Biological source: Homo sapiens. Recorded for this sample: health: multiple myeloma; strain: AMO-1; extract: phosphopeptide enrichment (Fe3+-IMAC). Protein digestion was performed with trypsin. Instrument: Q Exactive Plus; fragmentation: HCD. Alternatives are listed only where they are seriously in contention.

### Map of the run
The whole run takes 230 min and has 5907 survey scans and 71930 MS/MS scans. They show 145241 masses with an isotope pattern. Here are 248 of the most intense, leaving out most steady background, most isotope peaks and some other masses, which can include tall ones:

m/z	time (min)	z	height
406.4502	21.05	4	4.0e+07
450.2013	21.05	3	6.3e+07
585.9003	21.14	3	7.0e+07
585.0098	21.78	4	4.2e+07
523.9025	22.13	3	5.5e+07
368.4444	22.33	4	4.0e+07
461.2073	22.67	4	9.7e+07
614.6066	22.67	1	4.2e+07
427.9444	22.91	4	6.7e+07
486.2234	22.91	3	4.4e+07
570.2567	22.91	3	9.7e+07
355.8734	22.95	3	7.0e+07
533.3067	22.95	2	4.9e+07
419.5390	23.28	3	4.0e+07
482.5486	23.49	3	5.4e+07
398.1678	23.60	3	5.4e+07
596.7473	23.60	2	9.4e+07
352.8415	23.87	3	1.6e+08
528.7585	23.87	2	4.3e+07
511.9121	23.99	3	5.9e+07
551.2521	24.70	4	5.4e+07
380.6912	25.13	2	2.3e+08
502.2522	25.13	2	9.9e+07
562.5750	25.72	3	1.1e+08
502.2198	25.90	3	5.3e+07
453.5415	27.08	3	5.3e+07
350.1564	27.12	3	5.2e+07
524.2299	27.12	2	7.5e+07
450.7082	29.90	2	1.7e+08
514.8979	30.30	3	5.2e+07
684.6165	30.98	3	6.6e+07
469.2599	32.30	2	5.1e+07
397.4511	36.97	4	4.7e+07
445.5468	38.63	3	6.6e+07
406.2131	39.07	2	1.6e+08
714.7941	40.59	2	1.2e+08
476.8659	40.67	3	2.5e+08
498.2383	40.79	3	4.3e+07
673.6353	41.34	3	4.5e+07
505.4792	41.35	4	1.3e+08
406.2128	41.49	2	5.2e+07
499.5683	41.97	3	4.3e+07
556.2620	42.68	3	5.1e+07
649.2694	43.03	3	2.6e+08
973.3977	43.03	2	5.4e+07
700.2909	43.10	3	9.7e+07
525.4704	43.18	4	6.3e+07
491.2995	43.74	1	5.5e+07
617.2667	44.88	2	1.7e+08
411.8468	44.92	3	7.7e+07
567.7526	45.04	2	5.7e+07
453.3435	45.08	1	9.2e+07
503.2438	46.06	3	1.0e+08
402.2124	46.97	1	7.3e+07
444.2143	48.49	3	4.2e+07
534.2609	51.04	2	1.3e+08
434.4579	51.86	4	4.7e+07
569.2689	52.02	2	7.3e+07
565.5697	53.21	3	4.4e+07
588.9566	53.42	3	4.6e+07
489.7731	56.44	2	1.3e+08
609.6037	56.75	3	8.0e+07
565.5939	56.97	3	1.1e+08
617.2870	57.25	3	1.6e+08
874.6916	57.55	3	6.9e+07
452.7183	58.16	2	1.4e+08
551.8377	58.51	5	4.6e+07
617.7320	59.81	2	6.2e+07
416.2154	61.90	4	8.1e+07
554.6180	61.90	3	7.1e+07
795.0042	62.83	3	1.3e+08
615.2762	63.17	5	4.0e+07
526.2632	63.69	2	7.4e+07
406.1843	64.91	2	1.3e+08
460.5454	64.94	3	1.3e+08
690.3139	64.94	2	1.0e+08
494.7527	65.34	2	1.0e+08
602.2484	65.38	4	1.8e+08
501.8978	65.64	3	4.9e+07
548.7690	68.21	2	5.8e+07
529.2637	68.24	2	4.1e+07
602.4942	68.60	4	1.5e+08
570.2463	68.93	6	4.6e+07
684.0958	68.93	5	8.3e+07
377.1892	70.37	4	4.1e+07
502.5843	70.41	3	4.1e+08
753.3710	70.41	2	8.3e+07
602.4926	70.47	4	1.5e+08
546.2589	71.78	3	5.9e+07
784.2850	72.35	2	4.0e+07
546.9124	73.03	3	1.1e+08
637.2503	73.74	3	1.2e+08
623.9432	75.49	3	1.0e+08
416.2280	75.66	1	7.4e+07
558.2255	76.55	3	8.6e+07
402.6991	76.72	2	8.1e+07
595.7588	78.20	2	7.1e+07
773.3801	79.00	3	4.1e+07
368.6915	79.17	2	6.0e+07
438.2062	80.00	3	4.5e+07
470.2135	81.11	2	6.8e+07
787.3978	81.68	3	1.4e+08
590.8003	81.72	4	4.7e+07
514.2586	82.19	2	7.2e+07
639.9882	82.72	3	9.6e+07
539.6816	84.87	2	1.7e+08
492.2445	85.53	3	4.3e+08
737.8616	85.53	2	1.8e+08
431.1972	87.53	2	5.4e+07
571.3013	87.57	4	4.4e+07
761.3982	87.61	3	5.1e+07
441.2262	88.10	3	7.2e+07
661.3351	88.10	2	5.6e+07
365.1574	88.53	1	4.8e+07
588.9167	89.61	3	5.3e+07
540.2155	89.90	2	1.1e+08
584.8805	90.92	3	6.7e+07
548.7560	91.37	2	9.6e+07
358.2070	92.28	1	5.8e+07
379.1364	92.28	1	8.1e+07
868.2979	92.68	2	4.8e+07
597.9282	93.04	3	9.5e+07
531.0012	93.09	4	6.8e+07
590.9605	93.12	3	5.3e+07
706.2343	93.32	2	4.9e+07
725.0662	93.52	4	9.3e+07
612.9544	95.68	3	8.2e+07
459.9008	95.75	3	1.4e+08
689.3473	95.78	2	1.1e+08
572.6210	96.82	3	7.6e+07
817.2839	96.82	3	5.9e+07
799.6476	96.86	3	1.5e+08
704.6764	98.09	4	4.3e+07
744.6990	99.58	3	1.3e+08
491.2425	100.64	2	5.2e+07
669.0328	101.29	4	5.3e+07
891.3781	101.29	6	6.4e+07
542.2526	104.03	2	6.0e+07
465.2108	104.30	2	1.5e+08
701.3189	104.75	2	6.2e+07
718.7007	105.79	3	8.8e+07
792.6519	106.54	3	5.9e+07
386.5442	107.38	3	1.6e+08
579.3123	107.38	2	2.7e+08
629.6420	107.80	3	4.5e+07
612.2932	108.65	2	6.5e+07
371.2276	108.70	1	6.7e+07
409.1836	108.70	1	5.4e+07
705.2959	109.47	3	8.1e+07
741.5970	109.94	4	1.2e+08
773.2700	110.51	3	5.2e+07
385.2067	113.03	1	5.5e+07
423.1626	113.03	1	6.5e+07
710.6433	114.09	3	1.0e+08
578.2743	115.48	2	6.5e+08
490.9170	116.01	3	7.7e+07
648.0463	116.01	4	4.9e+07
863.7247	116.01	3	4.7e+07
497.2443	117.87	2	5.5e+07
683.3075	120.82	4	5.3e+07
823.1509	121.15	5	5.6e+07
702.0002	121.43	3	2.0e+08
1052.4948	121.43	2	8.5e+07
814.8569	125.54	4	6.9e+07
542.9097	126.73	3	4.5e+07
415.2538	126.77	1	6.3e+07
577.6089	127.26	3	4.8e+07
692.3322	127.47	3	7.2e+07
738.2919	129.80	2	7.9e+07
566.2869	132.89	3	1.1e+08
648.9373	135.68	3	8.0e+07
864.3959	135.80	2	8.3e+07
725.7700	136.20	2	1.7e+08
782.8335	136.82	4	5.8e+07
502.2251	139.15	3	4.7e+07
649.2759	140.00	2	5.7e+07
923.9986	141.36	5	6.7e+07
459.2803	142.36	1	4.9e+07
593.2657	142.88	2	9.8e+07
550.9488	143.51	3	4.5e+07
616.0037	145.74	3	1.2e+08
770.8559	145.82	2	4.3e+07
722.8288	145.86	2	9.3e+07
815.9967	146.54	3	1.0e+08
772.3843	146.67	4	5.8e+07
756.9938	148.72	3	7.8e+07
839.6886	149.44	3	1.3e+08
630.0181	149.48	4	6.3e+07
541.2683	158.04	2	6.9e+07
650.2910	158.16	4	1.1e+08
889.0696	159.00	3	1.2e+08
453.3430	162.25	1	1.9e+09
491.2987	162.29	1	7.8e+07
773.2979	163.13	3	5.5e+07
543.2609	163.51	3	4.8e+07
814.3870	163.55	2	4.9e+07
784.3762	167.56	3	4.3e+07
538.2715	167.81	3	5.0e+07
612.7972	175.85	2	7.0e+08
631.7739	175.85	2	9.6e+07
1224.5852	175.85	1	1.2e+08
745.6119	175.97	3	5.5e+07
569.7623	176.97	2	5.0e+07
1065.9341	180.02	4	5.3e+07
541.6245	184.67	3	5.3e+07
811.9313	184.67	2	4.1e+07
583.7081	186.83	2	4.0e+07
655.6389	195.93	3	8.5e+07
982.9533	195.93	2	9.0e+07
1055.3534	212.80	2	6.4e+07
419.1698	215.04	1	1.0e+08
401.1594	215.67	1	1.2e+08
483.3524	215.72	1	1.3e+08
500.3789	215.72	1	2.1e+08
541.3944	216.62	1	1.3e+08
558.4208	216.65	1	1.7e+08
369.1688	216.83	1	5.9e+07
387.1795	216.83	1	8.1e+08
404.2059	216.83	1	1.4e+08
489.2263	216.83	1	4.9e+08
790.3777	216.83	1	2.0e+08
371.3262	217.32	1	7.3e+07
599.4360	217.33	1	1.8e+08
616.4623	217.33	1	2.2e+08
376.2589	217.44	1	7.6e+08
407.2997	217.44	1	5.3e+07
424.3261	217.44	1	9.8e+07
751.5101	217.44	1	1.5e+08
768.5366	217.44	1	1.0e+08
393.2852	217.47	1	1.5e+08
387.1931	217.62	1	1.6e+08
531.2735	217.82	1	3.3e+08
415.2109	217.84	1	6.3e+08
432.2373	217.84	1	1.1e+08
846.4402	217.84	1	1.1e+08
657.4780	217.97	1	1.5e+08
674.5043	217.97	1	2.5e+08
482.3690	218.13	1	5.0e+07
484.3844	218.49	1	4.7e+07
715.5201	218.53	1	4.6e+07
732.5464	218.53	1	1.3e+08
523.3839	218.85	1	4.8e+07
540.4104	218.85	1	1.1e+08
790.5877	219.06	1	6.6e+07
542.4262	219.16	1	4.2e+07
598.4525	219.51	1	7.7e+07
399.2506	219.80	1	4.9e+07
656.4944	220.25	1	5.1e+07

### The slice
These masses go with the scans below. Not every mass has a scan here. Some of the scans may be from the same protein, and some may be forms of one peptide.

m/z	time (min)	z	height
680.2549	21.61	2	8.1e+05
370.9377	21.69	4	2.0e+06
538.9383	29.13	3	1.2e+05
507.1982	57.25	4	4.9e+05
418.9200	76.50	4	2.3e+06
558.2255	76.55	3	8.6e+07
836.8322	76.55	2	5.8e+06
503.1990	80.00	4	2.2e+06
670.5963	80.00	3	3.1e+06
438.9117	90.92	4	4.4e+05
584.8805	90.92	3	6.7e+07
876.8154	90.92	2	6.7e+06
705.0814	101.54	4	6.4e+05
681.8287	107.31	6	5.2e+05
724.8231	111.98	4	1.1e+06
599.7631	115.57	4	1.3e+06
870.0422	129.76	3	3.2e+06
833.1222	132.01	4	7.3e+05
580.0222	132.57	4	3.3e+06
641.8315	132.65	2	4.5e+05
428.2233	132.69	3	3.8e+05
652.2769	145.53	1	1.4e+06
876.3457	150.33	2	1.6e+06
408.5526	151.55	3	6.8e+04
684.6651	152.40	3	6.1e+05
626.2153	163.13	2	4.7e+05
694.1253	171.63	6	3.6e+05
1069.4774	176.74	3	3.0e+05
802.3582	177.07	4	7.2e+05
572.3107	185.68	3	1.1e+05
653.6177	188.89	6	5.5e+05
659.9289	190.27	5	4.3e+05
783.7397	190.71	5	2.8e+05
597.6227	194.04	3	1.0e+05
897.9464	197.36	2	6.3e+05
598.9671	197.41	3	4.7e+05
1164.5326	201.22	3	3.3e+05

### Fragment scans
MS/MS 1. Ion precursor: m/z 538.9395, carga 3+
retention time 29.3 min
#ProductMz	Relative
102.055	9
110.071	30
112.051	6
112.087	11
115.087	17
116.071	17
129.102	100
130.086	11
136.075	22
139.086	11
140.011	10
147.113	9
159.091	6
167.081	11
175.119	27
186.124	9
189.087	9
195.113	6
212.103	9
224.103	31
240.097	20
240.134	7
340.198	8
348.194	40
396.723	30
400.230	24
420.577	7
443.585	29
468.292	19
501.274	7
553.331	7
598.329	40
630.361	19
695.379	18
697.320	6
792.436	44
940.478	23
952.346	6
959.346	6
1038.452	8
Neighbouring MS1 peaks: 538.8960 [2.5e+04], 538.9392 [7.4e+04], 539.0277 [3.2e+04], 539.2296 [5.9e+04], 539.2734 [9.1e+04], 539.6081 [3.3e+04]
Fragment assignments:
- 175.119: y1 +R
- 400.230: y3 +PQ
- 501.274: y4 +T
- 598.329: y5 +P
- 695.379: y6 +P
- 348.194: y6^2
- 792.436: y7 +P
- 396.723: y7^2
- 553.331: y10^2 +GKK
- 630.361: y12^2 +PG
- 420.577: y12^3
- 189.087: b2 +TS
- 212.103: int(PGG)
- 340.198: int(PGGK)
- 468.292: int(PGGKK)
- 112.087: immonium R-NH3
Best match: TSS[+79.9663]PGGKKPPPTPQR
Confidence: good, 95%

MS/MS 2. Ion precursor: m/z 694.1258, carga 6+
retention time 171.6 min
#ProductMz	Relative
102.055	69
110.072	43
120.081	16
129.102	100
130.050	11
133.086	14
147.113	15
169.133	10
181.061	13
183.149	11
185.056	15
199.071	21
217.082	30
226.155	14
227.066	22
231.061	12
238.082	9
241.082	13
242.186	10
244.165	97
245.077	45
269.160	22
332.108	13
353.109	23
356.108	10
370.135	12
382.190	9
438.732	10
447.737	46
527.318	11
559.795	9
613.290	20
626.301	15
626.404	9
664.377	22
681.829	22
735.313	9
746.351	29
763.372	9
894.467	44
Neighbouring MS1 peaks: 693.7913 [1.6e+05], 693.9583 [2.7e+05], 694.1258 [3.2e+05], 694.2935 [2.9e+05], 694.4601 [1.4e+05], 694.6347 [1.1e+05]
Fragment assignments:
- 269.160: y2 +HI
- 894.467: y8
- 447.737: y8^2
- 613.290: y11^2 +SED
- 242.186: b2 +LK
- 527.318: b5 +DLG
- 664.377: b6 +H
- 559.795: b10^2
- 681.829: b12^2 +ED
- 746.351: b13^2 +E
- 438.732: y8-H2O^2
- 332.108: int(DES)
- 102.055: immonium E
- 110.072: immonium H
Best match: LKDLGHPVEEEDELES[+79.9663]GDQEDEDDESEDPGKDLDHI with an M+2 precursor
Confidence: fair, 70%
Lower-ranked matches: LKDLGHPVEEEDELESGDQEDEDDES[+79.9663]EDPGKDLDHI with an M+2 precursor - speculative, 20%
Localization is not certain.

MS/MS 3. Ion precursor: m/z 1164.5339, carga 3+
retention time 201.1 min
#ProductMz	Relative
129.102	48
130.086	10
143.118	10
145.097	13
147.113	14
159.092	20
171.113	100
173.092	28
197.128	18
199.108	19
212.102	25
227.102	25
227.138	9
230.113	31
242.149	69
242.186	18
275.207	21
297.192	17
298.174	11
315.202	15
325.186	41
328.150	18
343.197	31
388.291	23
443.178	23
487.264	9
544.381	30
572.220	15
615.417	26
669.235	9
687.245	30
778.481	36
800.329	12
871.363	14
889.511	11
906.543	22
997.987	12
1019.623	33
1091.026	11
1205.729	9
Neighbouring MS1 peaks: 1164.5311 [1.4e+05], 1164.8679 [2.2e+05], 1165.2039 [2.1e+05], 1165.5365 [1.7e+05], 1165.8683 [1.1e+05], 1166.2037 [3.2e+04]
Fragment assignments:
- 147.113: y1 +K
- 275.207: y2 +K
- 388.291: y3 +L
- 544.381: y5 +GV
- 615.417: y6 +A
- 778.481: y7 +Y
- 906.543: y8 +Q
- 1019.623: y9 +L
- 1205.729: y11 +SV
- 171.113: b2 +LG
- 242.149: b3 +A
- 343.197: b4 +T
- 129.102: y1-H2O
- 130.086: y1-NH3
- 889.511: y8-NH3
- 997.987: y19-H3PO4^2
- 1091.026: y20-H3PO4^2
- 325.186: b4-H2O
- 143.118: a2
- 315.202: a4
- 145.097: int(AT-CO)
- 173.092: int(AT)
- 199.108: int(TP)
- 212.102: int(GAT-H2O)
- 227.102: int(PE)
- 230.113: int(GAT)
- 242.186: int(LK)
- 328.150: int(TPE)
- 443.178: int(PETD)
- 572.220: int(PETDE)
- 687.245: int(PETDED)
- 159.092: immonium W
Best match: LGATPETDEDLAWDSDNDS[+79.9663]SSSVLQYAGVLKK
Confidence: speculative, 25%
Lower-ranked matches: LGATPETDEDLAWDS[+79.9663]DNDSSSSVLQYAGVLKK - speculative, 20%; LGATPETDEDLAWDSDNDSSS[+79.9663]SVLQYAGVLKK - speculative, 20%; LGATPETDEDLAWDSDNDSS[+79.9663]SSVLQYAGVLKK - speculative, 20%; other - speculative, 15%
Localization is not certain.

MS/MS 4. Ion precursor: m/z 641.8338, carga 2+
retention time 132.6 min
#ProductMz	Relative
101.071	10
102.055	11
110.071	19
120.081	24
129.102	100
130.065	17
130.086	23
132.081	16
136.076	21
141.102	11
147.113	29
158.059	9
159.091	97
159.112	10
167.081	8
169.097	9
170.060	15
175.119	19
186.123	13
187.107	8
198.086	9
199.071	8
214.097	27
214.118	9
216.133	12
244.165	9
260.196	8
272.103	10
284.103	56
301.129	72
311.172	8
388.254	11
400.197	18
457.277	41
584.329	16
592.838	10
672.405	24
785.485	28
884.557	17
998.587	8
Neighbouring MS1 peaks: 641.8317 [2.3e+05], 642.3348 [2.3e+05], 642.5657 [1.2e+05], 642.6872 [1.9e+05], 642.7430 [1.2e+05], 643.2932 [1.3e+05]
Fragment assignments:
- 147.113: y1 +K
- 260.196: y2 +L
- 388.254: y3 +Q
- 301.129: b2 +WN
- 400.197: b3 +V
- 129.102: y1-H2O
- 130.086: y1-NH3
- 457.277: y4-H3PO4
- 672.405: y6-H3PO4
- 785.485: y7-H3PO4
- 884.557: y8-H3PO4
- 998.587: y9-H3PO4
- 284.103: b2-NH3
- 592.838: precursor-H3PO4^2
- 186.123: int(NV-CO)
- 214.118: int(NV)
- 216.133: int(SK)
- 101.071: immonium Q
- 159.091: immonium W
Best match: WNVISKS[+79.9663]QLK
Confidence: good, 85%
Lower-ranked matches: WNVIS[+79.9663]KSQLK - speculative, 10%
Localization is not certain.

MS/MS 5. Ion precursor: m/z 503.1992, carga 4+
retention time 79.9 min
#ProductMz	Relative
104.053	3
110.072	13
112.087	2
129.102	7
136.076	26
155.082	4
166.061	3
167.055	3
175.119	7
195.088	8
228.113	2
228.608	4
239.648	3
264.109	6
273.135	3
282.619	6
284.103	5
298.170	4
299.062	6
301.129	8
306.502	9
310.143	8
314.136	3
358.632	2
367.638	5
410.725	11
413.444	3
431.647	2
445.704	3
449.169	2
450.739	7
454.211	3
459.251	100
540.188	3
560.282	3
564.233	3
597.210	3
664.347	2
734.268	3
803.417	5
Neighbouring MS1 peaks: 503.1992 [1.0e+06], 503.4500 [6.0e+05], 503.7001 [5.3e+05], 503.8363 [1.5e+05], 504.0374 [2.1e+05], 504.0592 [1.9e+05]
Fragment assignments:
- 175.119: y1 +R
- 298.170: y4^2 +YRT
- 301.129: b2 +YH
- 664.347: y5-H3PO4
- 410.725: y7-H3PO4^2
- 459.251: y8-H3PO4^2
- 560.282: y10-H3PO4^2
- 564.233: b5-H3PO4
- 282.619: b5-H3PO4^2
- 431.647: b7-H2O^2
- 449.169: b8-H3PO4^2
- 273.135: a2
- 155.082: int(PG)
- 195.088: int(HG)
- 104.053: immonium M
- 110.072: immonium H
- 112.087: immonium R-NH3
- 136.076: immonium Y
Best match: YHGHS[+79.9663]MSDPGVS[+79.9663]YRTR
Confidence: good, 85%
Lower-ranked matches: YHGHS[+79.9663]MSDPGVSYRT[+79.9663]R - speculative, 15%
Localization is not certain.

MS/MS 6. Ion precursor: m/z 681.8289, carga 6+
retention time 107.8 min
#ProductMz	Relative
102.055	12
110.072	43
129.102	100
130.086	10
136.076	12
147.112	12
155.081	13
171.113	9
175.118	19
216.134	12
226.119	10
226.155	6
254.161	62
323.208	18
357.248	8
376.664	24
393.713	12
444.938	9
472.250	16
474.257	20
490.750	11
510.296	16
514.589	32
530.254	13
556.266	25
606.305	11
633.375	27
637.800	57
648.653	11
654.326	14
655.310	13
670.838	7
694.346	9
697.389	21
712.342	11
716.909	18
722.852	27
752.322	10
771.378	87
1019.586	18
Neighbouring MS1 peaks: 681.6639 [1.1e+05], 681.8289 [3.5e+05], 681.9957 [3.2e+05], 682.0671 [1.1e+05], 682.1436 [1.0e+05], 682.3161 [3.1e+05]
Fragment assignments: no assignments
Best match: unknown

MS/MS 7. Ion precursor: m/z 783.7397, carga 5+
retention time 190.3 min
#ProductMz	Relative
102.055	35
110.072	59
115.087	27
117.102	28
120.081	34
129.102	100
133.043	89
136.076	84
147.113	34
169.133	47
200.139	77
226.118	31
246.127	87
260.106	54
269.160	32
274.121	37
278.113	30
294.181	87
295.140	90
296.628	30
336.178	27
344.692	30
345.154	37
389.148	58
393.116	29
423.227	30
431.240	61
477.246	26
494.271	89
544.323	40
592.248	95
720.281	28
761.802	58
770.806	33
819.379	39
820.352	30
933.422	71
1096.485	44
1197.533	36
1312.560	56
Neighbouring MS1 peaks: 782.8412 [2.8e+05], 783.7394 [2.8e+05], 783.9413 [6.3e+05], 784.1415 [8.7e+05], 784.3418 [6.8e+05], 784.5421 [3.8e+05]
Fragment assignments:
- 147.113: y1 +K
- 294.181: y2 +F
- 431.240: y3 +H
- 544.323: y4 +L
- 819.379: y6 +C[+57.0215]D
- 933.422: y7 +N
- 1096.485: y8 +Y
- 1197.533: y9 +T
- 1312.560: y10 +D
- 200.139: b2 +AK
- 592.248: b5 +S[+79.9663]PQ
- 296.628: b5^2
- 345.154: b6^2 +P
- 129.102: y1-H2O
- 269.160: b3-H3PO4
- 494.271: b5-H3PO4
- 344.692: b7-H3PO4^2
- 226.118: int(PQ)
- 246.127: int(C[+57.0215]L-CO)
- 260.106: int(VC[+57.0215])
- 274.121: int(C[+57.0215]L)
- 278.113: int(YN)
- 389.148: int(C[+57.0215]LD)
- 393.116: int(S[+79.9663]PQ)
- 102.055: immonium E
- 110.072: immonium H
- 120.081: immonium F
- 133.043: immonium C(cam)
- 136.076: immonium Y
Best match: AKS[+79.9663]PQPPVEEEDEHFDDTVVC[+57.0215]LDTYNC[+57.0215]DLHFK
Confidence: good, 90%

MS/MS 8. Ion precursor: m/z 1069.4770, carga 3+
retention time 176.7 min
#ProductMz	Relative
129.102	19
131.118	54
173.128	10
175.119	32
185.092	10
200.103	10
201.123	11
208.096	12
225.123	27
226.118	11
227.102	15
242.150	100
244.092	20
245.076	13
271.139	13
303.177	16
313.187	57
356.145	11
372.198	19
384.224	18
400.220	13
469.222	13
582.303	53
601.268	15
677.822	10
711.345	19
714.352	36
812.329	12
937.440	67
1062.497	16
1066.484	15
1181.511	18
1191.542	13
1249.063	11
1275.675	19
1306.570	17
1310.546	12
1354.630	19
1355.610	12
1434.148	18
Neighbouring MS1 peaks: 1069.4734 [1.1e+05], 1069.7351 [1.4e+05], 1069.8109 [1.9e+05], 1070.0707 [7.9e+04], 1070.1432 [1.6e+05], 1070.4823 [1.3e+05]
Fragment assignments:
- 175.119: y1 +R
- 303.177: y3 +AG
- 812.329: y8
- 242.150: b2 +LQ
- 313.187: b3 +A
- 384.224: b4 +A
- 372.198: y4-H3PO4
- 601.268: y7-H3PO4
- 714.352: y8-H3PO4
- 1354.630: y15-H3PO4
- 677.822: y15-H3PO4^2
- 1062.497: y23-H3PO4^2
- 1191.542: y25-H3PO4^2
- 1249.063: y26-H3PO4^2
- 1306.570: y27-H3PO4^2
- 1434.148: y30-H3PO4^2
- 225.123: b2-NH3
- 173.128: int(SL-CO)
- 200.103: int(QA)
- 201.123: int(SL)
- 227.102: int(EP)
- 245.076: int(DE)
- 271.139: int(QAA)
Best match: LQAALDDEEAGGRPAMEPGNGSLDLGGDS[+79.9663]AGR
Confidence: good, 90%

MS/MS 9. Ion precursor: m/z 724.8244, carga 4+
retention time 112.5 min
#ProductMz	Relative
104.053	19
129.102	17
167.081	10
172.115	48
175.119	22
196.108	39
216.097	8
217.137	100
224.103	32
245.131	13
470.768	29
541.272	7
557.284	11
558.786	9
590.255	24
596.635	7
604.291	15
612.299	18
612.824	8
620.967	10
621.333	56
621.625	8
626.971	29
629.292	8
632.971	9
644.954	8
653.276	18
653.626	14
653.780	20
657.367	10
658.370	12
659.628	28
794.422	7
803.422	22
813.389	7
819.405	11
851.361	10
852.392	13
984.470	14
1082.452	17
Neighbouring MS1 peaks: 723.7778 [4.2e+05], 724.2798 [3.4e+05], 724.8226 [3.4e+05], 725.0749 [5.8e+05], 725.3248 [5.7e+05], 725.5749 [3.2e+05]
Fragment assignments:
- 621.333: y11^2
- 245.131: b2 +MI
- 129.102: y1-H2O
- 612.824: y11-NH3^2
- 803.422: y15-H3PO4^2
- 217.137: a2
- 104.053: immonium M
Best match: MITNSLNHDS[+79.9663]PPST[+79.9663]PPRRPDTSTSK
Confidence: speculative, 30%
Lower-ranked matches: MITNSLNHDS[+79.9663]PPS[+79.9663]TPPRRPDTSTSK - speculative, 15%; MITNS[+79.9663]LNHDSPPST[+79.9663]PPRRPDTSTSK - speculative, 5%; other - tentative, 50%
Localization is not certain.

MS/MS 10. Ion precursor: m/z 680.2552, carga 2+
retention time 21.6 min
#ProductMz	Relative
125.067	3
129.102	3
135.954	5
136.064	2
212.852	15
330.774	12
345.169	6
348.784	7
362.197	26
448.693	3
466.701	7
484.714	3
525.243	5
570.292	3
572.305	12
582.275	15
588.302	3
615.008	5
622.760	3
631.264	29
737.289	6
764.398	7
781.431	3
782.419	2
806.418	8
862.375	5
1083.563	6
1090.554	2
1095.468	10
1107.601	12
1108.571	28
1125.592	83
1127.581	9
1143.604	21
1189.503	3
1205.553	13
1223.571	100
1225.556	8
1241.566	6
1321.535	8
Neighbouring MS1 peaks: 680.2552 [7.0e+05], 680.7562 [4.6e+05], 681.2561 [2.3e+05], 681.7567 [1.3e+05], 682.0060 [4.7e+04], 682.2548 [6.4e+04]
Fragment assignments: no assignments
Best match: no confident match

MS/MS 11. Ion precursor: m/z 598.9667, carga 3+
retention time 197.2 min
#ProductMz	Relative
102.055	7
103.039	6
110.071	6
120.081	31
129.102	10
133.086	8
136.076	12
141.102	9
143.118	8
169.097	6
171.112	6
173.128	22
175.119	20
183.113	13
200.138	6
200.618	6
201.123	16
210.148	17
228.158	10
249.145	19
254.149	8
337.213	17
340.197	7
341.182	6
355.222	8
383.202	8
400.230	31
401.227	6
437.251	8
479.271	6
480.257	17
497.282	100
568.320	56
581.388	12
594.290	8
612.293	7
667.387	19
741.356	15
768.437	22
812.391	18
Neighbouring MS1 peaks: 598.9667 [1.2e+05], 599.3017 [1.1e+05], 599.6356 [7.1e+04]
Fragment assignments:
- 175.119: y1 +R
- 400.230: y4 +PGA
- 200.618: y4^2
- 497.282: y5 +P
- 249.145: y5^2
- 568.320: y6 +A
- 667.387: y7 +V
- 768.437: y8 +T
- 383.202: y4-NH3
- 480.257: y5-NH3
- 612.293: b7-H3PO4
- 141.102: int(AP-CO)
- 143.118: int(AV-CO)
- 169.097: int(AP)
- 171.112: int(AV)
- 173.128: int(VT-CO)
- 183.113: int(VT-H2O)
- 201.123: int(VT)
- 120.081: immonium F
Best match: SSGPTS[+79.9663]LFAVTVAPPGAR
Confidence: speculative, 30%
Lower-ranked matches: S[+79.9663]SGPTSLFAVTVAPPGAR - speculative, 25%; SS[+79.9663]GPTSLFAVTVAPPGAR - speculative, 25%; SSGPT[+79.9663]SLFAVTVAPPGAR - speculative, 15%
Localization is not certain.

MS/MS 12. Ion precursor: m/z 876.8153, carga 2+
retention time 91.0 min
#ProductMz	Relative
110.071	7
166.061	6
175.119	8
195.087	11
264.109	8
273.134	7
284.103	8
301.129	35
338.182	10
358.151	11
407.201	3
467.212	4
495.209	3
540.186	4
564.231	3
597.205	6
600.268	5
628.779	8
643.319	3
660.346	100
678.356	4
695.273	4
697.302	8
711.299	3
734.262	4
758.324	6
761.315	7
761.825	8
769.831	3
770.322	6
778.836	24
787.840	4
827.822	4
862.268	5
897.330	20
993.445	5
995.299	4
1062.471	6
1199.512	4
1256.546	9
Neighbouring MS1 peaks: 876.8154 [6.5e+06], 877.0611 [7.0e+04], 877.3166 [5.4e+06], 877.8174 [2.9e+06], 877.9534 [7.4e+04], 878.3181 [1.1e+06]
Fragment assignments:
- 175.119: y1 +R
- 338.182: y2 +Y
- 758.324: y6
- 301.129: b2 +YH
- 358.151: b3 +G
- 495.209: b4 +H
- 995.299: b8
- 407.201: y3-H3PO4
- 660.346: y6-H3PO4
- 993.445: y9-H3PO4
- 564.231: b5-H3PO4
- 695.273: b6-H3PO4
- 862.268: b7-H2O
- 897.330: b8-H3PO4
- 273.134: a2
- 467.212: a4
- 827.822: precursor-H3PO4^2
- 195.087: int(HG)
- 110.071: immonium H
Best match: YHGHS[+79.9663]MSDPGVS[+79.9663]YR
Confidence: firm, 99%

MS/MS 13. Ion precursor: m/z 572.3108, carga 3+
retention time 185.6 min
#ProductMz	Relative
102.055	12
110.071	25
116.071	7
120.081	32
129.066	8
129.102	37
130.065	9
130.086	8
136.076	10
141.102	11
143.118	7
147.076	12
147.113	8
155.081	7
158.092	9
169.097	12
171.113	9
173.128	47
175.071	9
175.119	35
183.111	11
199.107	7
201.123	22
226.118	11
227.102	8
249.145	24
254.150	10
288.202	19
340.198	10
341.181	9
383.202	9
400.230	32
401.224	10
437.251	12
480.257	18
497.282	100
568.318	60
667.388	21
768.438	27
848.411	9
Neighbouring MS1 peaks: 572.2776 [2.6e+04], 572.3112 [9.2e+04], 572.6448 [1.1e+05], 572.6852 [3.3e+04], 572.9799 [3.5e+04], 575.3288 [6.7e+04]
Fragment assignments:
- 175.119: y1 +R
- 400.230: y4 +PGA
- 497.282: y5 +P
- 249.145: y5^2
- 568.318: y6 +A
- 667.388: y7 +V
- 768.438: y8 +T
- 175.071: b2 +SS
- 848.411: b9
- 158.092: y1-NH3
- 383.202: y4-NH3
- 480.257: y5-NH3
- 147.076: a2
- 129.066: int(GA)
- 141.102: int(AP-CO)
- 143.118: int(AV-CO)
- 155.081: int(GP)
- 169.097: int(AP)
- 171.113: int(AV)
- 173.128: int(SL-CO)
- 183.111: int(SL-H2O)
- 199.107: int(PT)
- 201.123: int(SL)
- 226.118: int(PGA)
- 120.081: immonium F
Best match: SSGPTSLFAVTVAPPGAR
Confidence: good, 90%

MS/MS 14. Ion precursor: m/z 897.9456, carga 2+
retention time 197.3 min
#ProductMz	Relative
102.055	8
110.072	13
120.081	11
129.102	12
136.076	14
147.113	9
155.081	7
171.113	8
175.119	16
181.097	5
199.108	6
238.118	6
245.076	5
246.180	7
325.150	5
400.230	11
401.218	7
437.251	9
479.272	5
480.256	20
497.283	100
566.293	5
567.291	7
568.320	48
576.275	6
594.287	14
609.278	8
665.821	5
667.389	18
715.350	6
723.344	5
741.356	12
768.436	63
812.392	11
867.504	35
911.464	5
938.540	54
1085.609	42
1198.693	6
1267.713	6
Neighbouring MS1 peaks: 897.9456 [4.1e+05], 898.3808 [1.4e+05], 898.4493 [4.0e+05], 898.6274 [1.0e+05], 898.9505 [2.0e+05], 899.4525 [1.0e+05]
Relative to scan 13, this peptide measures about 79.97 Da heavier. Recurring here: scan 13's y1, y4, y5, y6, y7 and y8.
Fragment assignments:
- 175.119: y1 +R
- 400.230: y4 +PGA
- 497.283: y5 +P
- 568.320: y6 +A
- 667.389: y7 +V
- 768.436: y8 +T
- 867.504: y9 +V
- 938.540: y10 +A
- 1085.609: y11 +F
- 1198.693: y12 +L
- 480.256: y5-NH3
- 1267.713: y13-H3PO4
- 155.081: int(GP)
- 171.113: int(AV)
- 181.097: int(PT-H2O)
- 199.108: int(PT)
- 120.081: immonium F
Best match: SSGPTS[+79.9663]LFAVTVAPPGAR
Confidence: tentative, 60%
Lower-ranked matches: SSGPT[+79.9663]SLFAVTVAPPGAR - speculative, 20%; SS[+79.9663]GPTSLFAVTVAPPGAR - speculative, 10%; S[+79.9663]SGPTSLFAVTVAPPGAR - speculative, 10%
Localization is not certain.

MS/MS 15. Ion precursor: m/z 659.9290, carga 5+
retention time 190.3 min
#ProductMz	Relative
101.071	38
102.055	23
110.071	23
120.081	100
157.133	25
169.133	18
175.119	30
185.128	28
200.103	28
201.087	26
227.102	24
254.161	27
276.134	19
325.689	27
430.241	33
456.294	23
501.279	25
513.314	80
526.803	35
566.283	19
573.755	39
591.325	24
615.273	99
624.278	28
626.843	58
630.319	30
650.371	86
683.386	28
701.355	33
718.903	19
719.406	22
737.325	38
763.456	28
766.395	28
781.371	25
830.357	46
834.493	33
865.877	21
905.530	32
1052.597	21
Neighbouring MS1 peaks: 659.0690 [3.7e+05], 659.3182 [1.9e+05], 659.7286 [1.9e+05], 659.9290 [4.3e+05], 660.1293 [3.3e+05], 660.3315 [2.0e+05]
Fragment assignments:
- 175.119: y1 +R
- 456.294: y4 +PAL
- 513.314: y5 +G
- 650.371: y6 +H
- 325.689: y6^2
- 763.456: y7 +L
- 834.493: y8 +A
- 905.530: y9 +A
- 1052.597: y10 +F
- 526.803: y10^2
- 591.325: y11^2 +E
- 626.843: y12^2 +A
- 683.386: y13^2 +L
- 718.903: y14^2 +A
- 254.161: b2 +RP
- 573.755: b10^2
- 624.278: b11^2 +T
- 737.325: b13^2 +PE
- 830.357: b15^2 +EG
- 865.877: b16^2 +A
- 766.395: b7-H3PO4
- 615.273: b11-H2O^2
- 781.371: b15-H3PO4^2
- 157.133: int(AL-CO)
- 185.128: int(AL)
- 200.103: int(AQ)
- 201.087: int(AE)
- 227.102: int(PE)
- 101.071: immonium Q
- 102.055: immonium E
- 110.071: immonium H
- 120.081: immonium F
- 719.406: y14^2 iso1
Best match: RPAERSS[+79.9663]PGQTPEEGAQALAEFAALHGPALR with an M+1 precursor
Confidence: fair, 80%
Lower-ranked matches: RPAERS[+79.9663]SPGQTPEEGAQALAEFAALHGPALR with an M+1 precursor - speculative, 20%
Localization is not certain.

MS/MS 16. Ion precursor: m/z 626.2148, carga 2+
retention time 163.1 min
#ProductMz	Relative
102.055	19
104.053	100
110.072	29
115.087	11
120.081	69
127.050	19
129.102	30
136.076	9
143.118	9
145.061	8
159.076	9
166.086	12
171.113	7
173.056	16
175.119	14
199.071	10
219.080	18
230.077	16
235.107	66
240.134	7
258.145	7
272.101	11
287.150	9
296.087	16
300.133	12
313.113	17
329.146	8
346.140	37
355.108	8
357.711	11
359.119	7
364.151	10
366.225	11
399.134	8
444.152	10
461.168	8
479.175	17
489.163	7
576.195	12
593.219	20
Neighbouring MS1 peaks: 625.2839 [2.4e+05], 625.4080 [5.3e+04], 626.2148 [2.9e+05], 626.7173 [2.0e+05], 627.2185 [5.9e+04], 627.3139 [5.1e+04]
Fragment assignments:
- 166.086: y1 +F
- 173.056: b2 +GD
- 235.107: y2-H3PO4
- 364.151: y3-H3PO4
- 479.175: y4-H3PO4
- 593.219: y5-H3PO4
- 444.152: b5-H2O
- 145.061: a2
- 143.118: int(AV-CO)
- 159.076: int(SA)
- 171.113: int(AV)
- 219.080: int(MS)
- 230.077: int(ND)
- 240.134: int(SAV-H2O)
- 258.145: int(SAV)
- 329.146: int(VND)
- 359.119: int(NDE)
- 102.055: immonium E
- 104.053: immonium M
- 120.081: immonium F
Best match: GDMSAVNDES[+79.9663]F
Confidence: good, 95%

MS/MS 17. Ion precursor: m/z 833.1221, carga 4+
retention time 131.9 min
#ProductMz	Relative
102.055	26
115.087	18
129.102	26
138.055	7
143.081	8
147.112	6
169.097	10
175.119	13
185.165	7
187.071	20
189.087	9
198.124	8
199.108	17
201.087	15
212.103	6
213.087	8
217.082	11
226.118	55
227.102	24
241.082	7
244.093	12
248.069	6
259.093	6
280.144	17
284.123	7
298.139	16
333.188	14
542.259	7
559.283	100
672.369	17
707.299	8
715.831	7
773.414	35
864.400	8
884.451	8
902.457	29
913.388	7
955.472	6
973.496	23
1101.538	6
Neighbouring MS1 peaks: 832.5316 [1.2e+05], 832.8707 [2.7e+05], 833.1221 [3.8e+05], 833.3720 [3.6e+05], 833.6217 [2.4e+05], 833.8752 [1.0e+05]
Fragment assignments:
- 175.119: y1 +R
- 333.188: y3 +AS
- 559.283: y5 +PE
- 280.144: y5^2
- 672.369: y6 +L
- 773.414: y7 +T
- 902.457: y8 +E
- 973.496: y9 +A
- 217.082: b2 +SE
- 542.259: y5-NH3
- 884.451: y8-H2O
- 189.087: a2
- 115.087: int(AA-CO)
- 143.081: int(AA)
- 169.097: int(PA)
- 187.071: int(EG)
- 198.124: int(PQ-CO)
- 199.108: int(EP-CO)
- 201.087: int(AE)
- 226.118: int(PQ)
- 227.102: int(EP)
- 241.082: int(EE-H2O)
- 244.093: int(GEG)
- 259.093: int(EE)
- 298.139: int(PAE)
- 102.055: immonium E
Best match: SEPQPEEGS[+79.9663]PAGGQKGGAPAEGEGAAETLPEASR with an M+1 precursor
Confidence: good, 85%
Lower-ranked matches: other - speculative, 15%

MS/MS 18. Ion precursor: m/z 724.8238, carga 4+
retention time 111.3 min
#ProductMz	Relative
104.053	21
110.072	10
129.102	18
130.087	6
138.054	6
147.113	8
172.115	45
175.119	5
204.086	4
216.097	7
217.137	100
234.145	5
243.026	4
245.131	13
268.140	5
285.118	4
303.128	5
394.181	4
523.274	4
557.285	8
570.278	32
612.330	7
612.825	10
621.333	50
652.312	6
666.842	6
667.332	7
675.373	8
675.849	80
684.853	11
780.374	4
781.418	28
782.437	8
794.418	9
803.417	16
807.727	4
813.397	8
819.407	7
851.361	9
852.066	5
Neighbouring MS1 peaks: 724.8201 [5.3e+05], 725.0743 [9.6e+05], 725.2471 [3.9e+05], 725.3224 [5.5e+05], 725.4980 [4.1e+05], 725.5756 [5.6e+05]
Fragment assignments:
- 147.113: y1 +K
- 234.145: y2 +S
- 523.274: y5 +TST
- 621.333: y11^2
- 245.131: b2 +MI
- 129.102: y1-H2O
- 130.087: y1-NH3
- 612.330: y11-H2O^2
- 612.825: y11-NH3^2
- 803.417: y15-H3PO4^2
- 217.137: a2
- 216.097: int(TN)
- 285.118: int(TNS-H2O)
- 303.128: int(TNS)
- 104.053: immonium M
- 110.072: immonium H
Best match: MITNSLNHDS[+79.9663]PPST[+79.9663]PPRRPDTSTSK
Confidence: tentative, 45%
Lower-ranked matches: MITNSLNHDS[+79.9663]PPS[+79.9663]TPPRRPDTSTSK - speculative, 20%; MITNS[+79.9663]LNHDSPPST[+79.9663]PPRRPDTSTSK - speculative, 10%; MIT[+79.9663]NSLNHDSPPST[+79.9663]PPRRPDTSTSK - speculative, 5%; other - speculative, 20%
Localization is not certain.

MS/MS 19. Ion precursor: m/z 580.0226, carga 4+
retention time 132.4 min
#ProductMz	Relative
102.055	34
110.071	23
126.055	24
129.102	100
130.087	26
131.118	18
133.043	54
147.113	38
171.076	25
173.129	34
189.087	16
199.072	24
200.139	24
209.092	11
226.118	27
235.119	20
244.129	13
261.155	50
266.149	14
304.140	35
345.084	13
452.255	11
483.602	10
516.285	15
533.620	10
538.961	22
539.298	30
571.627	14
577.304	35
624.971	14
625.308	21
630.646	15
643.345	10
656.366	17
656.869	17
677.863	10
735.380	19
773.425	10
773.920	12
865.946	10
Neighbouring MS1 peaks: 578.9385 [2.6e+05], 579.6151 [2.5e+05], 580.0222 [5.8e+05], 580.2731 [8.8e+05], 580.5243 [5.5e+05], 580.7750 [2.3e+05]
Fragment assignments:
- 147.113: y1 +K
- 261.155: y2 +N
- 656.366: y11^2
- 483.602: y12^3 +H
- 773.425: y13^2 +P
- 129.102: y1-H2O
- 130.087: y1-NH3
- 244.129: y2-NH3
- 199.072: b2-H2O
- 102.055: a1
- 189.087: a2
- 110.071: immonium H
- 133.043: immonium C(cam)
- 656.869: y11^2 iso1
Best match: ESLC[+57.0215]DS[+79.9663]PHQNLSRPLLENK
Confidence: tentative, 55%
Lower-ranked matches: ES[+79.9663]LC[+57.0215]DSPHQNLSRPLLENK - speculative, 35%
Localization is not certain.

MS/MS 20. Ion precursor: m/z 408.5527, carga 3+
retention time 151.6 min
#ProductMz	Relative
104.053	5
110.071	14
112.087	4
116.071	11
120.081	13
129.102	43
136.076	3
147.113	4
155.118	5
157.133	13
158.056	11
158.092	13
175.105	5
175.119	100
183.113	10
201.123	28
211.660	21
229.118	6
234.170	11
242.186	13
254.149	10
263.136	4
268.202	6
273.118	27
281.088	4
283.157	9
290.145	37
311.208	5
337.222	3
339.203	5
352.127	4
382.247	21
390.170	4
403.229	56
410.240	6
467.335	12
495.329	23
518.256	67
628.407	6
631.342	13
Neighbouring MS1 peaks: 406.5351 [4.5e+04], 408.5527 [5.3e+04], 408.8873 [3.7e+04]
Fragment assignments:
- 175.119: y1 +R
- 290.145: y2 +D
- 403.229: y3 +I
- 518.256: y4 +D
- 631.342: y5 +L
- 242.186: b2 +LK
- 158.092: y1-NH3
- 273.118: y2-NH3
- 311.208: b3-H3PO4
- 495.329: b5-H3PO4
- 201.123: int(LD-CO)
- 229.118: int(LD)
- 281.088: int(S[+79.9663]L)
- 352.127: int(S[+79.9663]LA)
- 112.087: immonium R-NH3
Best match: LKS[+79.9663]LALDIDR
Confidence: firm, 98%

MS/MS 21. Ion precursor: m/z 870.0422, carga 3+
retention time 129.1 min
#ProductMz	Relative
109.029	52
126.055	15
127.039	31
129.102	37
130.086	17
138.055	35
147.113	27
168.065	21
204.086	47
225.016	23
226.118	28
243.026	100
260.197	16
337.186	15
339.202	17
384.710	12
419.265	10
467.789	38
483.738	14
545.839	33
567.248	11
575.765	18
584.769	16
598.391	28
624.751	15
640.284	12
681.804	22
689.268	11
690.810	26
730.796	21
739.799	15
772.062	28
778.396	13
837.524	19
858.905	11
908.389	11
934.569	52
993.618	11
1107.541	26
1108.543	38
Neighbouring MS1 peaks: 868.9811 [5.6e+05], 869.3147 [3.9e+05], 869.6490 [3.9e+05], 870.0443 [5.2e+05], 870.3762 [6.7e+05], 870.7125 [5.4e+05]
Fragment assignments: no assignments
Best match: unknown

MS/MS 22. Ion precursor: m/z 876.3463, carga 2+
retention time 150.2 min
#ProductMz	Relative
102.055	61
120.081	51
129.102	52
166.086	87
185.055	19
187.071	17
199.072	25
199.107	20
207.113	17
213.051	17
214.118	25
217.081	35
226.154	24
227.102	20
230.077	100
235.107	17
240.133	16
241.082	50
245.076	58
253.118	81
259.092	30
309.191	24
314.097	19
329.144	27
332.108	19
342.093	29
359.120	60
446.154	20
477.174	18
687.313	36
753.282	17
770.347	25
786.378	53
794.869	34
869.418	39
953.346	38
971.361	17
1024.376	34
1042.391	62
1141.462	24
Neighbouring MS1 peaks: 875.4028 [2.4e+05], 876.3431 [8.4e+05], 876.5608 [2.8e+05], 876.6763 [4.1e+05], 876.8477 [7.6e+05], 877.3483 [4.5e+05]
Fragment assignments:
- 166.086: y1 +F
- 253.118: y2 +S
- 753.282: b7
- 971.361: b9 +MS
- 1042.391: b10 +A
- 1141.462: b11 +V
- 235.107: y2-H2O
- 953.346: b9-H2O
- 477.174: b9-H2O^2
- 1024.376: b10-H2O
- 314.097: int(DES-H2O)
- 329.144: int(VND)
- 332.108: int(DES)
- 359.120: int(NDE)
- 446.154: int(NDES)
- 102.055: immonium E
- 120.081: immonium F
Best match: SST[+79.9663]PKGDMSAVNDESF
Confidence: tentative, 60%
Lower-ranked matches: SS[+79.9663]TPKGDMSAVNDESF - speculative, 20%; other - speculative, 20%
Localization is not certain.

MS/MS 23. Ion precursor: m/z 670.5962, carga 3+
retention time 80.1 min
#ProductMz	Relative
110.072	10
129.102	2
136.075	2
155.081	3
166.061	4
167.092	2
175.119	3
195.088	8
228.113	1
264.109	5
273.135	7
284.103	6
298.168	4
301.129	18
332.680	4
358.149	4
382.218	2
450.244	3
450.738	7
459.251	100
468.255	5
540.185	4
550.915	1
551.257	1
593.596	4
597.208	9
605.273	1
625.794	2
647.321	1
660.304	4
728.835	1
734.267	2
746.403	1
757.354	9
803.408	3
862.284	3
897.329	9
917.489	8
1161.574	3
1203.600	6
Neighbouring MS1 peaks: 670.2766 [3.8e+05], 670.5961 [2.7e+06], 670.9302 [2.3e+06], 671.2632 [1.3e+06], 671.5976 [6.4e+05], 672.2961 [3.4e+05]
Same neutral mass as scan 5, in a different charge state and at about the same time. Recurring here: that scan's b2, y1 and y4^2.
Fragment assignments:
- 175.119: y1 +R
- 298.168: y4^2 +YRT
- 301.129: b2 +YH
- 358.149: b3 +G
- 332.680: y5-H3PO4^2
- 382.218: y6-H3PO4^2
- 917.489: y8-H3PO4
- 459.251: y8-H3PO4^2
- 625.794: y11-H3PO4^2
- 862.284: b7-H2O
- 897.329: b8-H3PO4
- 273.135: a2
- 155.081: int(PG)
- 167.092: int(HG-CO)
- 195.088: int(HG)
- 110.072: immonium H
- 136.075: immonium Y
Best match: YHGHS[+79.9663]MSDPGVS[+79.9663]YRTR
Confidence: fair, 80%
Lower-ranked matches: YHGHSMS[+79.9663]DPGVS[+79.9663]YRTR - speculative, 10%; YHGHS[+79.9663]MSDPGVSYRT[+79.9663]R - speculative, 5%
Localization is not certain.

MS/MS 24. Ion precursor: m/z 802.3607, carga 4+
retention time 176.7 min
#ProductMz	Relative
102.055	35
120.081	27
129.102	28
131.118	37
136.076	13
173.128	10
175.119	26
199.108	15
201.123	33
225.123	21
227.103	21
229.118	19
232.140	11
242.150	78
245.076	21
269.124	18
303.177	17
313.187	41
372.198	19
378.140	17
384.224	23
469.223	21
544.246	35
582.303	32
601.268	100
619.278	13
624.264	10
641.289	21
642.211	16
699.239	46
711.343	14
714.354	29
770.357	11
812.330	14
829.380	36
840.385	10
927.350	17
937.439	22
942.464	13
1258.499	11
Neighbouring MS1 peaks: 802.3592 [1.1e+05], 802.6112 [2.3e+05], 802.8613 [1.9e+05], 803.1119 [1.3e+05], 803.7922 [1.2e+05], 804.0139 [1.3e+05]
The same neutral mass as scan 8, at another charge and at about the same time. Recurring here: scan 8's b2, b3, b4, y1, y3 and y8.
Fragment assignments:
- 175.119: y1 +R
- 232.140: y2 +G
- 303.177: y3 +A
- 699.239: y7
- 812.330: y8 +L
- 927.350: y9 +D
- 242.150: b2 +LQ
- 313.187: b3 +A
- 384.224: b4 +A
- 372.198: y4-H3PO4
- 544.246: y6-H3PO4
- 601.268: y7-H3PO4
- 714.354: y8-H3PO4
- 829.380: y9-H3PO4
- 942.464: y10-H3PO4
- 225.123: b2-NH3
- 173.128: int(SL-CO)
- 199.108: int(EP-CO)
- 201.123: int(SL)
- 227.103: int(EP)
- 229.118: int(LD)
- 245.076: int(DE)
- 269.124: int(PGN)
- 102.055: immonium E
Best match: LQAALDDEEAGGRPAMEPGNGSLDLGGDS[+79.9663]AGR
Confidence: good, 90%

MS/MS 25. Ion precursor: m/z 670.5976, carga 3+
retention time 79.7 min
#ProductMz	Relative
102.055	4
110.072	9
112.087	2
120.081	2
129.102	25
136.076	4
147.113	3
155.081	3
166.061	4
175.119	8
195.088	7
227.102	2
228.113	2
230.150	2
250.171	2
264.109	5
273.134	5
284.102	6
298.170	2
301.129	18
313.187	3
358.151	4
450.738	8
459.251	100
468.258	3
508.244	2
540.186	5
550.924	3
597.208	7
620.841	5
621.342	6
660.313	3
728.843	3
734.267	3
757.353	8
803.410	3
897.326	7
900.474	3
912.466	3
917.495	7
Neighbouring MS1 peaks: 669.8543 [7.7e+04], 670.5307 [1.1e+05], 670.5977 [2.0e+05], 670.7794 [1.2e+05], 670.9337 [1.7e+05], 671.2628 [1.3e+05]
Same neutral mass as scan 5, at another charge and at about the same time. Recurring here: scan 5's b2, y1 and y4^2.
Fragment assignments:
- 175.119: y1 +R
- 298.170: y4^2 +YRT
- 508.244: y8^2
- 301.129: b2 +YH
- 358.151: b3 +G
- 917.495: y8-H3PO4
- 459.251: y8-H3PO4^2
- 897.326: b8-H3PO4
- 273.134: a2
- 155.081: int(PG)
- 195.088: int(HG)
- 110.072: immonium H
- 112.087: immonium R-NH3
- 136.076: immonium Y
Best match: YHGHS[+79.9663]MSDPGVS[+79.9663]YRTR
Confidence: tentative, 50%
Lower-ranked matches: YHGHSMS[+79.9663]DPGVS[+79.9663]YRTR - speculative, 25%; YHGHS[+79.9663]MSDPGVSYRT[+79.9663]R - speculative, 10%; other - speculative, 15%
Localization is not certain.

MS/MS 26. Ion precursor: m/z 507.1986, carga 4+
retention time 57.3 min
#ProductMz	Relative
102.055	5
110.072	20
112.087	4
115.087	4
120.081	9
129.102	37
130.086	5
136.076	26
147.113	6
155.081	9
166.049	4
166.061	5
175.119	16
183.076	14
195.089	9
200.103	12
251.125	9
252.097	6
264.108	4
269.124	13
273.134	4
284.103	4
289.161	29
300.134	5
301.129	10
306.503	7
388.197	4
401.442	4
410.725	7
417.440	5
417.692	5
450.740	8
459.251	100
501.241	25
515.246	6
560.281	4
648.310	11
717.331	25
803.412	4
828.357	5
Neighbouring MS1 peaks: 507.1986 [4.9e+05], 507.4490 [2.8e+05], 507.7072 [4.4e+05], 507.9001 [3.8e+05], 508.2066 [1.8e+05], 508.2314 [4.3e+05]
Fragment assignments:
- 175.119: y1 +R
- 301.129: b2 +YH
- 289.161: y4-H2O^2
- 410.725: y7-H3PO4^2
- 459.251: y8-H3PO4^2
- 560.281: y10-H3PO4^2
- 273.134: a2
- 155.081: int(PG)
- 195.089: int(HG)
- 110.072: immonium H
- 112.087: immonium R-NH3
- 136.076: immonium Y
Best match: YHGHS[+79.9663]M[+15.9949]SDPGVS[+79.9663]YRTR
Confidence: tentative, 45%
Lower-ranked matches: YHGHS[+79.9663]M[+15.9949]SDPGVSYRT[+79.9663]R - speculative, 35%; YHGHSM[+15.9949]S[+79.9663]DPGVS[+79.9663]YRTR - speculative, 5%; other - speculative, 15%
Localization is not certain.

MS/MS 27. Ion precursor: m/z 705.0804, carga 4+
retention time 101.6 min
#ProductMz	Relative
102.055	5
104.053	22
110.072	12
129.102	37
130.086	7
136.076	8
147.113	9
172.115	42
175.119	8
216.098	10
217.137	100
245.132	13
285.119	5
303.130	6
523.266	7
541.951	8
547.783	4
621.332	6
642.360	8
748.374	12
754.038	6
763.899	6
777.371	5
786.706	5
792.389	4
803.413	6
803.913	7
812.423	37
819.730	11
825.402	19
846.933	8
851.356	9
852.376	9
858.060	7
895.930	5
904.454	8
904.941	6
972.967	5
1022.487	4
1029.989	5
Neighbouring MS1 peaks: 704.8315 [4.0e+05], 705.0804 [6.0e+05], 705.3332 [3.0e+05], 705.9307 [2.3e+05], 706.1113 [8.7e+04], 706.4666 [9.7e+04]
Fragment assignments:
- 147.113: y1 +K
- 523.266: y5
- 621.332: y11^2
- 763.899: y14^2 +PST
- 812.423: y15^2 +P
- 541.951: y15^3
- 895.930: y16^2 +S[+79.9663]
- 858.060: y23^3
- 245.132: b2 +MI
- 129.102: y1-H2O
- 130.086: y1-NH3
- 803.413: y15-H2O^2
- 803.913: y15-NH3^2
- 846.933: y16-H3PO4^2
- 904.454: y17-H3PO4^2
- 972.967: y18-H3PO4^2
- 1029.989: y19-H3PO4^2
- 217.137: a2
- 216.098: int(TN)
- 285.119: int(TNS-H2O)
- 303.130: int(TNS)
- 104.053: immonium M
- 110.072: immonium H
Best match: MITNSLNHDS[+79.9663]PPSTPPRRPDTSTSK with an M+1 precursor
Confidence: tentative, 60%
Lower-ranked matches: MITN[+0.9840]SLNHDS[+79.9663]PPSTPPRRPDTSTSK - speculative, 15%; MITNSLN[+0.9840]HDS[+79.9663]PPSTPPRRPDTSTSK - speculative, 10%
The extra dalton could be deamidation or an isotope peak.

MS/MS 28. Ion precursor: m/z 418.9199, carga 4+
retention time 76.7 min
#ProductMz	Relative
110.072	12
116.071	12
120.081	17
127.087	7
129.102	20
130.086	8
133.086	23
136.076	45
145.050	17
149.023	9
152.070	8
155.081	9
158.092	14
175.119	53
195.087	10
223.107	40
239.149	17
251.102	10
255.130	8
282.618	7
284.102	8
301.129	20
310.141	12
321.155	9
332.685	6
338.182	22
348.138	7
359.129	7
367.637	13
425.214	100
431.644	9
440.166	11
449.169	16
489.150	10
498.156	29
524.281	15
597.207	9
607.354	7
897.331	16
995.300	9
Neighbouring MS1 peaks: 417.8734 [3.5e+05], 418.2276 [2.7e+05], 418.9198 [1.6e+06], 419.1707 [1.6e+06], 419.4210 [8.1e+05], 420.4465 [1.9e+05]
Relative to scan 12, this peptide measures about 79.97 Da lighter. Recurring here: that scan's b2, b8, y1 and y2.
Fragment assignments:
- 175.119: y1 +R
- 338.182: y2 +Y
- 425.214: y3 +S
- 524.281: y4 +V
- 301.129: b2 +YH
- 995.300: b8
- 498.156: b8^2
- 158.092: y1-NH3
- 321.155: y2-NH3
- 282.618: b5-H3PO4^2
- 348.138: b6-H3PO4^2
- 897.331: b8-H3PO4
- 449.169: b8-H3PO4^2
- 489.150: b8-H2O^2
- 127.087: int(PG-CO)
- 155.081: int(PG)
- 195.087: int(HG)
- 223.107: int(SY-CO)
- 251.102: int(SY)
- 110.072: immonium H
- 136.076: immonium Y
Best match: YHGHS[+79.9663]MSDPGVSYR
Confidence: firm, 98%

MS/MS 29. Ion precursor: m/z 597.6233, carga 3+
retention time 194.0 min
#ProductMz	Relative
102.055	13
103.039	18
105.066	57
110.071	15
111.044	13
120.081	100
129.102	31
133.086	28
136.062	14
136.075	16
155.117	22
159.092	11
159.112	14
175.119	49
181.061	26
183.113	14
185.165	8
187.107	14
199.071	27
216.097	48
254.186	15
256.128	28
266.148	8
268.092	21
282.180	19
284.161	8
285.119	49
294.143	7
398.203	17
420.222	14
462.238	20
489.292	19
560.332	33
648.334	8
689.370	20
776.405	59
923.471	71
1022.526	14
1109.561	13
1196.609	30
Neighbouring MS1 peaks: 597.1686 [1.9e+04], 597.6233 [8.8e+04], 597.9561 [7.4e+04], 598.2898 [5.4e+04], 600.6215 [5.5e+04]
Fragment assignments:
- 175.119: y1 +R
- 489.292: y3 +WK
- 560.332: y4 +A
- 689.370: y5 +E
- 776.405: y6 +S
- 923.471: y7 +F
- 462.238: y7^2
- 1022.526: y8 +V
- 1109.561: y9 +S
- 1196.609: y10 +S
- 648.334: y11^2 +V
- 216.097: b2 +SQ
- 199.071: b2-NH3
- 285.119: b3-H3PO4
- 398.203: b4-H3PO4
- 159.112: int(VS-CO)
- 187.107: int(VS)
- 102.055: immonium E
- 120.081: immonium F
- 159.092: immonium W
Best match: SQS[+79.9663]IVSSVFSEAWKR
Confidence: firm, 99%

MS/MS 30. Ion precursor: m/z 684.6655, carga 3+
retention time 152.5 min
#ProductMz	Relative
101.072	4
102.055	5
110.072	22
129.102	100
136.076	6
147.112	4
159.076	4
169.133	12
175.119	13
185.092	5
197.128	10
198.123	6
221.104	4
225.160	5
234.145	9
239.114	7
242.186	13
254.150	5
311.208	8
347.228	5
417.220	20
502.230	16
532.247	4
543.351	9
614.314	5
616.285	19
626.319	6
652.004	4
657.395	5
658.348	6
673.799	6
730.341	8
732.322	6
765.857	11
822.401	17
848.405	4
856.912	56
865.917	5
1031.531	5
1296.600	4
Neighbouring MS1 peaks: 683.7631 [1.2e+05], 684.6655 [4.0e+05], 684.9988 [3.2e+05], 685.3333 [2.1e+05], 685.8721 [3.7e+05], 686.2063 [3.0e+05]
Fragment assignments:
- 175.119: y1 +R
- 417.220: y3 +QN
- 532.247: y4 +D
- 732.322: y6 +AE
- 502.230: y8^2 +RD
- 616.285: y10^2 +ID
- 673.799: y11^2 +D
- 730.341: y12^2 +L
- 765.857: y13^2 +A
- 822.401: y14^2 +L
- 242.186: b2 +LK
- 856.912: y15-H3PO4^2
- 225.160: b2-NH3
- 311.208: b3-H3PO4
- 652.004: precursor-H3PO4^3
- 101.072: immonium Q
- 102.055: immonium E
Best match: LKS[+79.9663]LALDIDRDAEDQNR
Confidence: firm, 99%

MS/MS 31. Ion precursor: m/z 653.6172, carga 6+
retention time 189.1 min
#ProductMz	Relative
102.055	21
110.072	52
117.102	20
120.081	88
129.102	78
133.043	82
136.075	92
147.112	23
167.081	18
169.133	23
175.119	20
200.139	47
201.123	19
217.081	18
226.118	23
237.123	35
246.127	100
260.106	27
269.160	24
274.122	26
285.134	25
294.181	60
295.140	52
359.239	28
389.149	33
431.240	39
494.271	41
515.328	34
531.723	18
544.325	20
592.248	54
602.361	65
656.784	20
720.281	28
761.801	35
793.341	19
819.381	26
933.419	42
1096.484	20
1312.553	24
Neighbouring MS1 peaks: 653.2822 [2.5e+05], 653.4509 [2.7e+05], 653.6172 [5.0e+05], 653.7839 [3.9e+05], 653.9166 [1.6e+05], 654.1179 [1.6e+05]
Fragment assignments:
- 147.112: y1 +K
- 294.181: y2 +F
- 431.240: y3 +H
- 544.325: y4 +L
- 819.381: y6 +C[+57.0215]D
- 933.419: y7 +N
- 1096.484: y8 +Y
- 1312.553: y10 +DT
- 656.784: y10^2
- 793.341: y12^2 +C[+57.0215]L
- 200.139: b2 +AK
- 592.248: b5 +S[+79.9663]PQ
- 129.102: y1-H2O
- 269.160: b3-H3PO4
- 494.271: b5-H3PO4
- 201.123: int(TV)
- 217.081: int(DT)
- 226.118: int(PQ)
- 246.127: int(C[+57.0215]L-CO)
- 260.106: int(VC[+57.0215])
- 274.122: int(C[+57.0215]L)
- 285.134: int(HF)
- 389.149: int(C[+57.0215]LD)
- 102.055: immonium E
- 110.072: immonium H
- 120.081: immonium F
- 133.043: immonium C(cam)
- 136.075: immonium Y
Best match: AKS[+79.9663]PQPPVEEEDEHFDDTVVC[+57.0215]LDTYNC[+57.0215]DLHFK with an M+2 precursor
Confidence: good, 90%

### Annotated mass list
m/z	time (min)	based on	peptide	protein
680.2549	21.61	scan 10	no label	-
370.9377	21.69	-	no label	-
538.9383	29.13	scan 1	TSS[+79.9663]PGGKKPPPTPQR	RAPH1
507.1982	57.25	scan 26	YHGHS[+79.9663]M[+15.9949]SDPGVS[+79.9663]YRTR (site uncertain)	PDHA1 (or a close relative)
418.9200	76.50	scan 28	YHGHS[+79.9663]MSDPGVSYR	PDHA1 (or a close relative)
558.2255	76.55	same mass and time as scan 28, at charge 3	YHGHS[+79.9663]MSDPGVSYR	PDHA1 (or a close relative)
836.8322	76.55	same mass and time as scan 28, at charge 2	YHGHS[+79.9663]MSDPGVSYR	PDHA1 (or a close relative)
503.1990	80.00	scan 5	YHGHS[+79.9663]MSDPGVS[+79.9663]YRTR (site uncertain)	PDHA1 (or a close relative)
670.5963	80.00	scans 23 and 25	YHGHS[+79.9663]MSDPGVS[+79.9663]YRTR (site uncertain)	PDHA1 (or a close relative)
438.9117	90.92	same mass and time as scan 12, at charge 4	YHGHS[+79.9663]MSDPGVS[+79.9663]YR	PDHA1 (or a close relative)
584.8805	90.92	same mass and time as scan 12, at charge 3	YHGHS[+79.9663]MSDPGVS[+79.9663]YR	PDHA1 (or a close relative)
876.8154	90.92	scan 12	YHGHS[+79.9663]MSDPGVS[+79.9663]YR	PDHA1 (or a close relative)
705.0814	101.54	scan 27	MITNSLNHDS[+79.9663]PPSTPPRRPDTSTSK with an M+1 precursor (uncertain)	C19orf47
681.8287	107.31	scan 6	no label	-
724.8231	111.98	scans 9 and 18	MITNSLNHDS[+79.9663]PPST[+79.9663]PPRRPDTSTSK (only a guess)	C19orf47, if the peptide is right
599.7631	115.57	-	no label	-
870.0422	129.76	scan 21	no label	-
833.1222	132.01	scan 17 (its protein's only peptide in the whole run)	SEPQPEEGS[+79.9663]PAGGQKGGAPAEGEGAAETLPEASR with an M+1 precursor	DNMT3A (rests on one peptide)
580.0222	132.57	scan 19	ESLC[+57.0215]DS[+79.9663]PHQNLSRPLLENK (site uncertain)	U2SURP
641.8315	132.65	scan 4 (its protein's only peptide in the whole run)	WNVISKS[+79.9663]QLK (site uncertain)	NARS1 (rests on one peptide)
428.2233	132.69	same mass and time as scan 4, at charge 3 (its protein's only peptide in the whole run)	WNVISKS[+79.9663]QLK (site uncertain)	NARS1 (rests on one peptide)
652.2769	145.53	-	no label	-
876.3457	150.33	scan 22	SST[+79.9663]PKGDMSAVNDESF (site uncertain)	RYBP
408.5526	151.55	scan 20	LKS[+79.9663]LALDIDR	BET1L
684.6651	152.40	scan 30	LKS[+79.9663]LALDIDRDAEDQNR	BET1L
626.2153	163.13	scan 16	GDMSAVNDES[+79.9663]F	RYBP
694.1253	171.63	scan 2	LKDLGHPVEEEDELES[+79.9663]GDQEDEDDESEDPGKDLDHI with an M+2 precursor (site uncertain)	USO1
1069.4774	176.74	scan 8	LQAALDDEEAGGRPAMEPGNGSLDLGGDS[+79.9663]AGR	HNRNPU
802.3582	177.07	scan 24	LQAALDDEEAGGRPAMEPGNGSLDLGGDS[+79.9663]AGR	HNRNPU
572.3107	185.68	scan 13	SSGPTSLFAVTVAPPGAR	HNRNPU
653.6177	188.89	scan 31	AKS[+79.9663]PQPPVEEEDEHFDDTVVC[+57.0215]LDTYNC[+57.0215]DLHFK with an M+2 precursor	HNRNPU
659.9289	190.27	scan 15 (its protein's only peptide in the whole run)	RPAERSS[+79.9663]PGQTPEEGAQALAEFAALHGPALR with an M+1 precursor (site uncertain)	TTLL12 (rests on one peptide)
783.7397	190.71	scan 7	AKS[+79.9663]PQPPVEEEDEHFDDTVVC[+57.0215]LDTYNC[+57.0215]DLHFK	HNRNPU
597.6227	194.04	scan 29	SQS[+79.9663]IVSSVFSEAWKR	RAPH1
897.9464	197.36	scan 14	SSGPTS[+79.9663]LFAVTVAPPGAR (site uncertain)	HNRNPU
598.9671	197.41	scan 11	SSGPTS[+79.9663]LFAVTVAPPGAR (site uncertain)	HNRNPU
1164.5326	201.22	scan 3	LGATPETDEDLAWDSDNDS[+79.9663]SSSVLQYAGVLKK (site uncertain)	C19orf47

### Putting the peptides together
- Scans 1 and 29: 2 peptides of Ras-associated and pleckstrin homology domains-containing protein 1 (RAPH1, Q70E73). These scans cover residues 569-583 and 963-977 of its 1250 residues.
- Scans 3 and 27: 2 peptides of Uncharacterized protein C19orf47 (C19orf47, Q8N9M1). These scans cover residues 142-166 and 266-297 of its 422 residues. Scans 9 and 18 may belong here too.
- Scans 5, 12, 23, 25, 26 and 28: 2 peptides of Pyruvate dehydrogenase E1 component subunit alpha, somatic form, mitochondrial (PDHA1, P08559). These scans cover residues 289-304 of its 390 residues. Each could also come from a close relative.
- Scans 7, 8, 11, 13, 14, 24 and 31: 3 peptides of Heterogeneous nuclear ribonucleoprotein U (HNRNPU, Q00839). These scans cover residues 38-69, 187-204 and 269-300 of its 825 residues.
- Scans 16 and 22: 2 peptides of RING1 and YY1-binding protein (RYBP, Q8N488). These scans cover residues 213-228 of its 228 residues.
- Scans 20 and 30: 2 peptides of BET1-like protein (BET1L, Q9NYM9). These scans cover residues 35-51 of its 111 residues.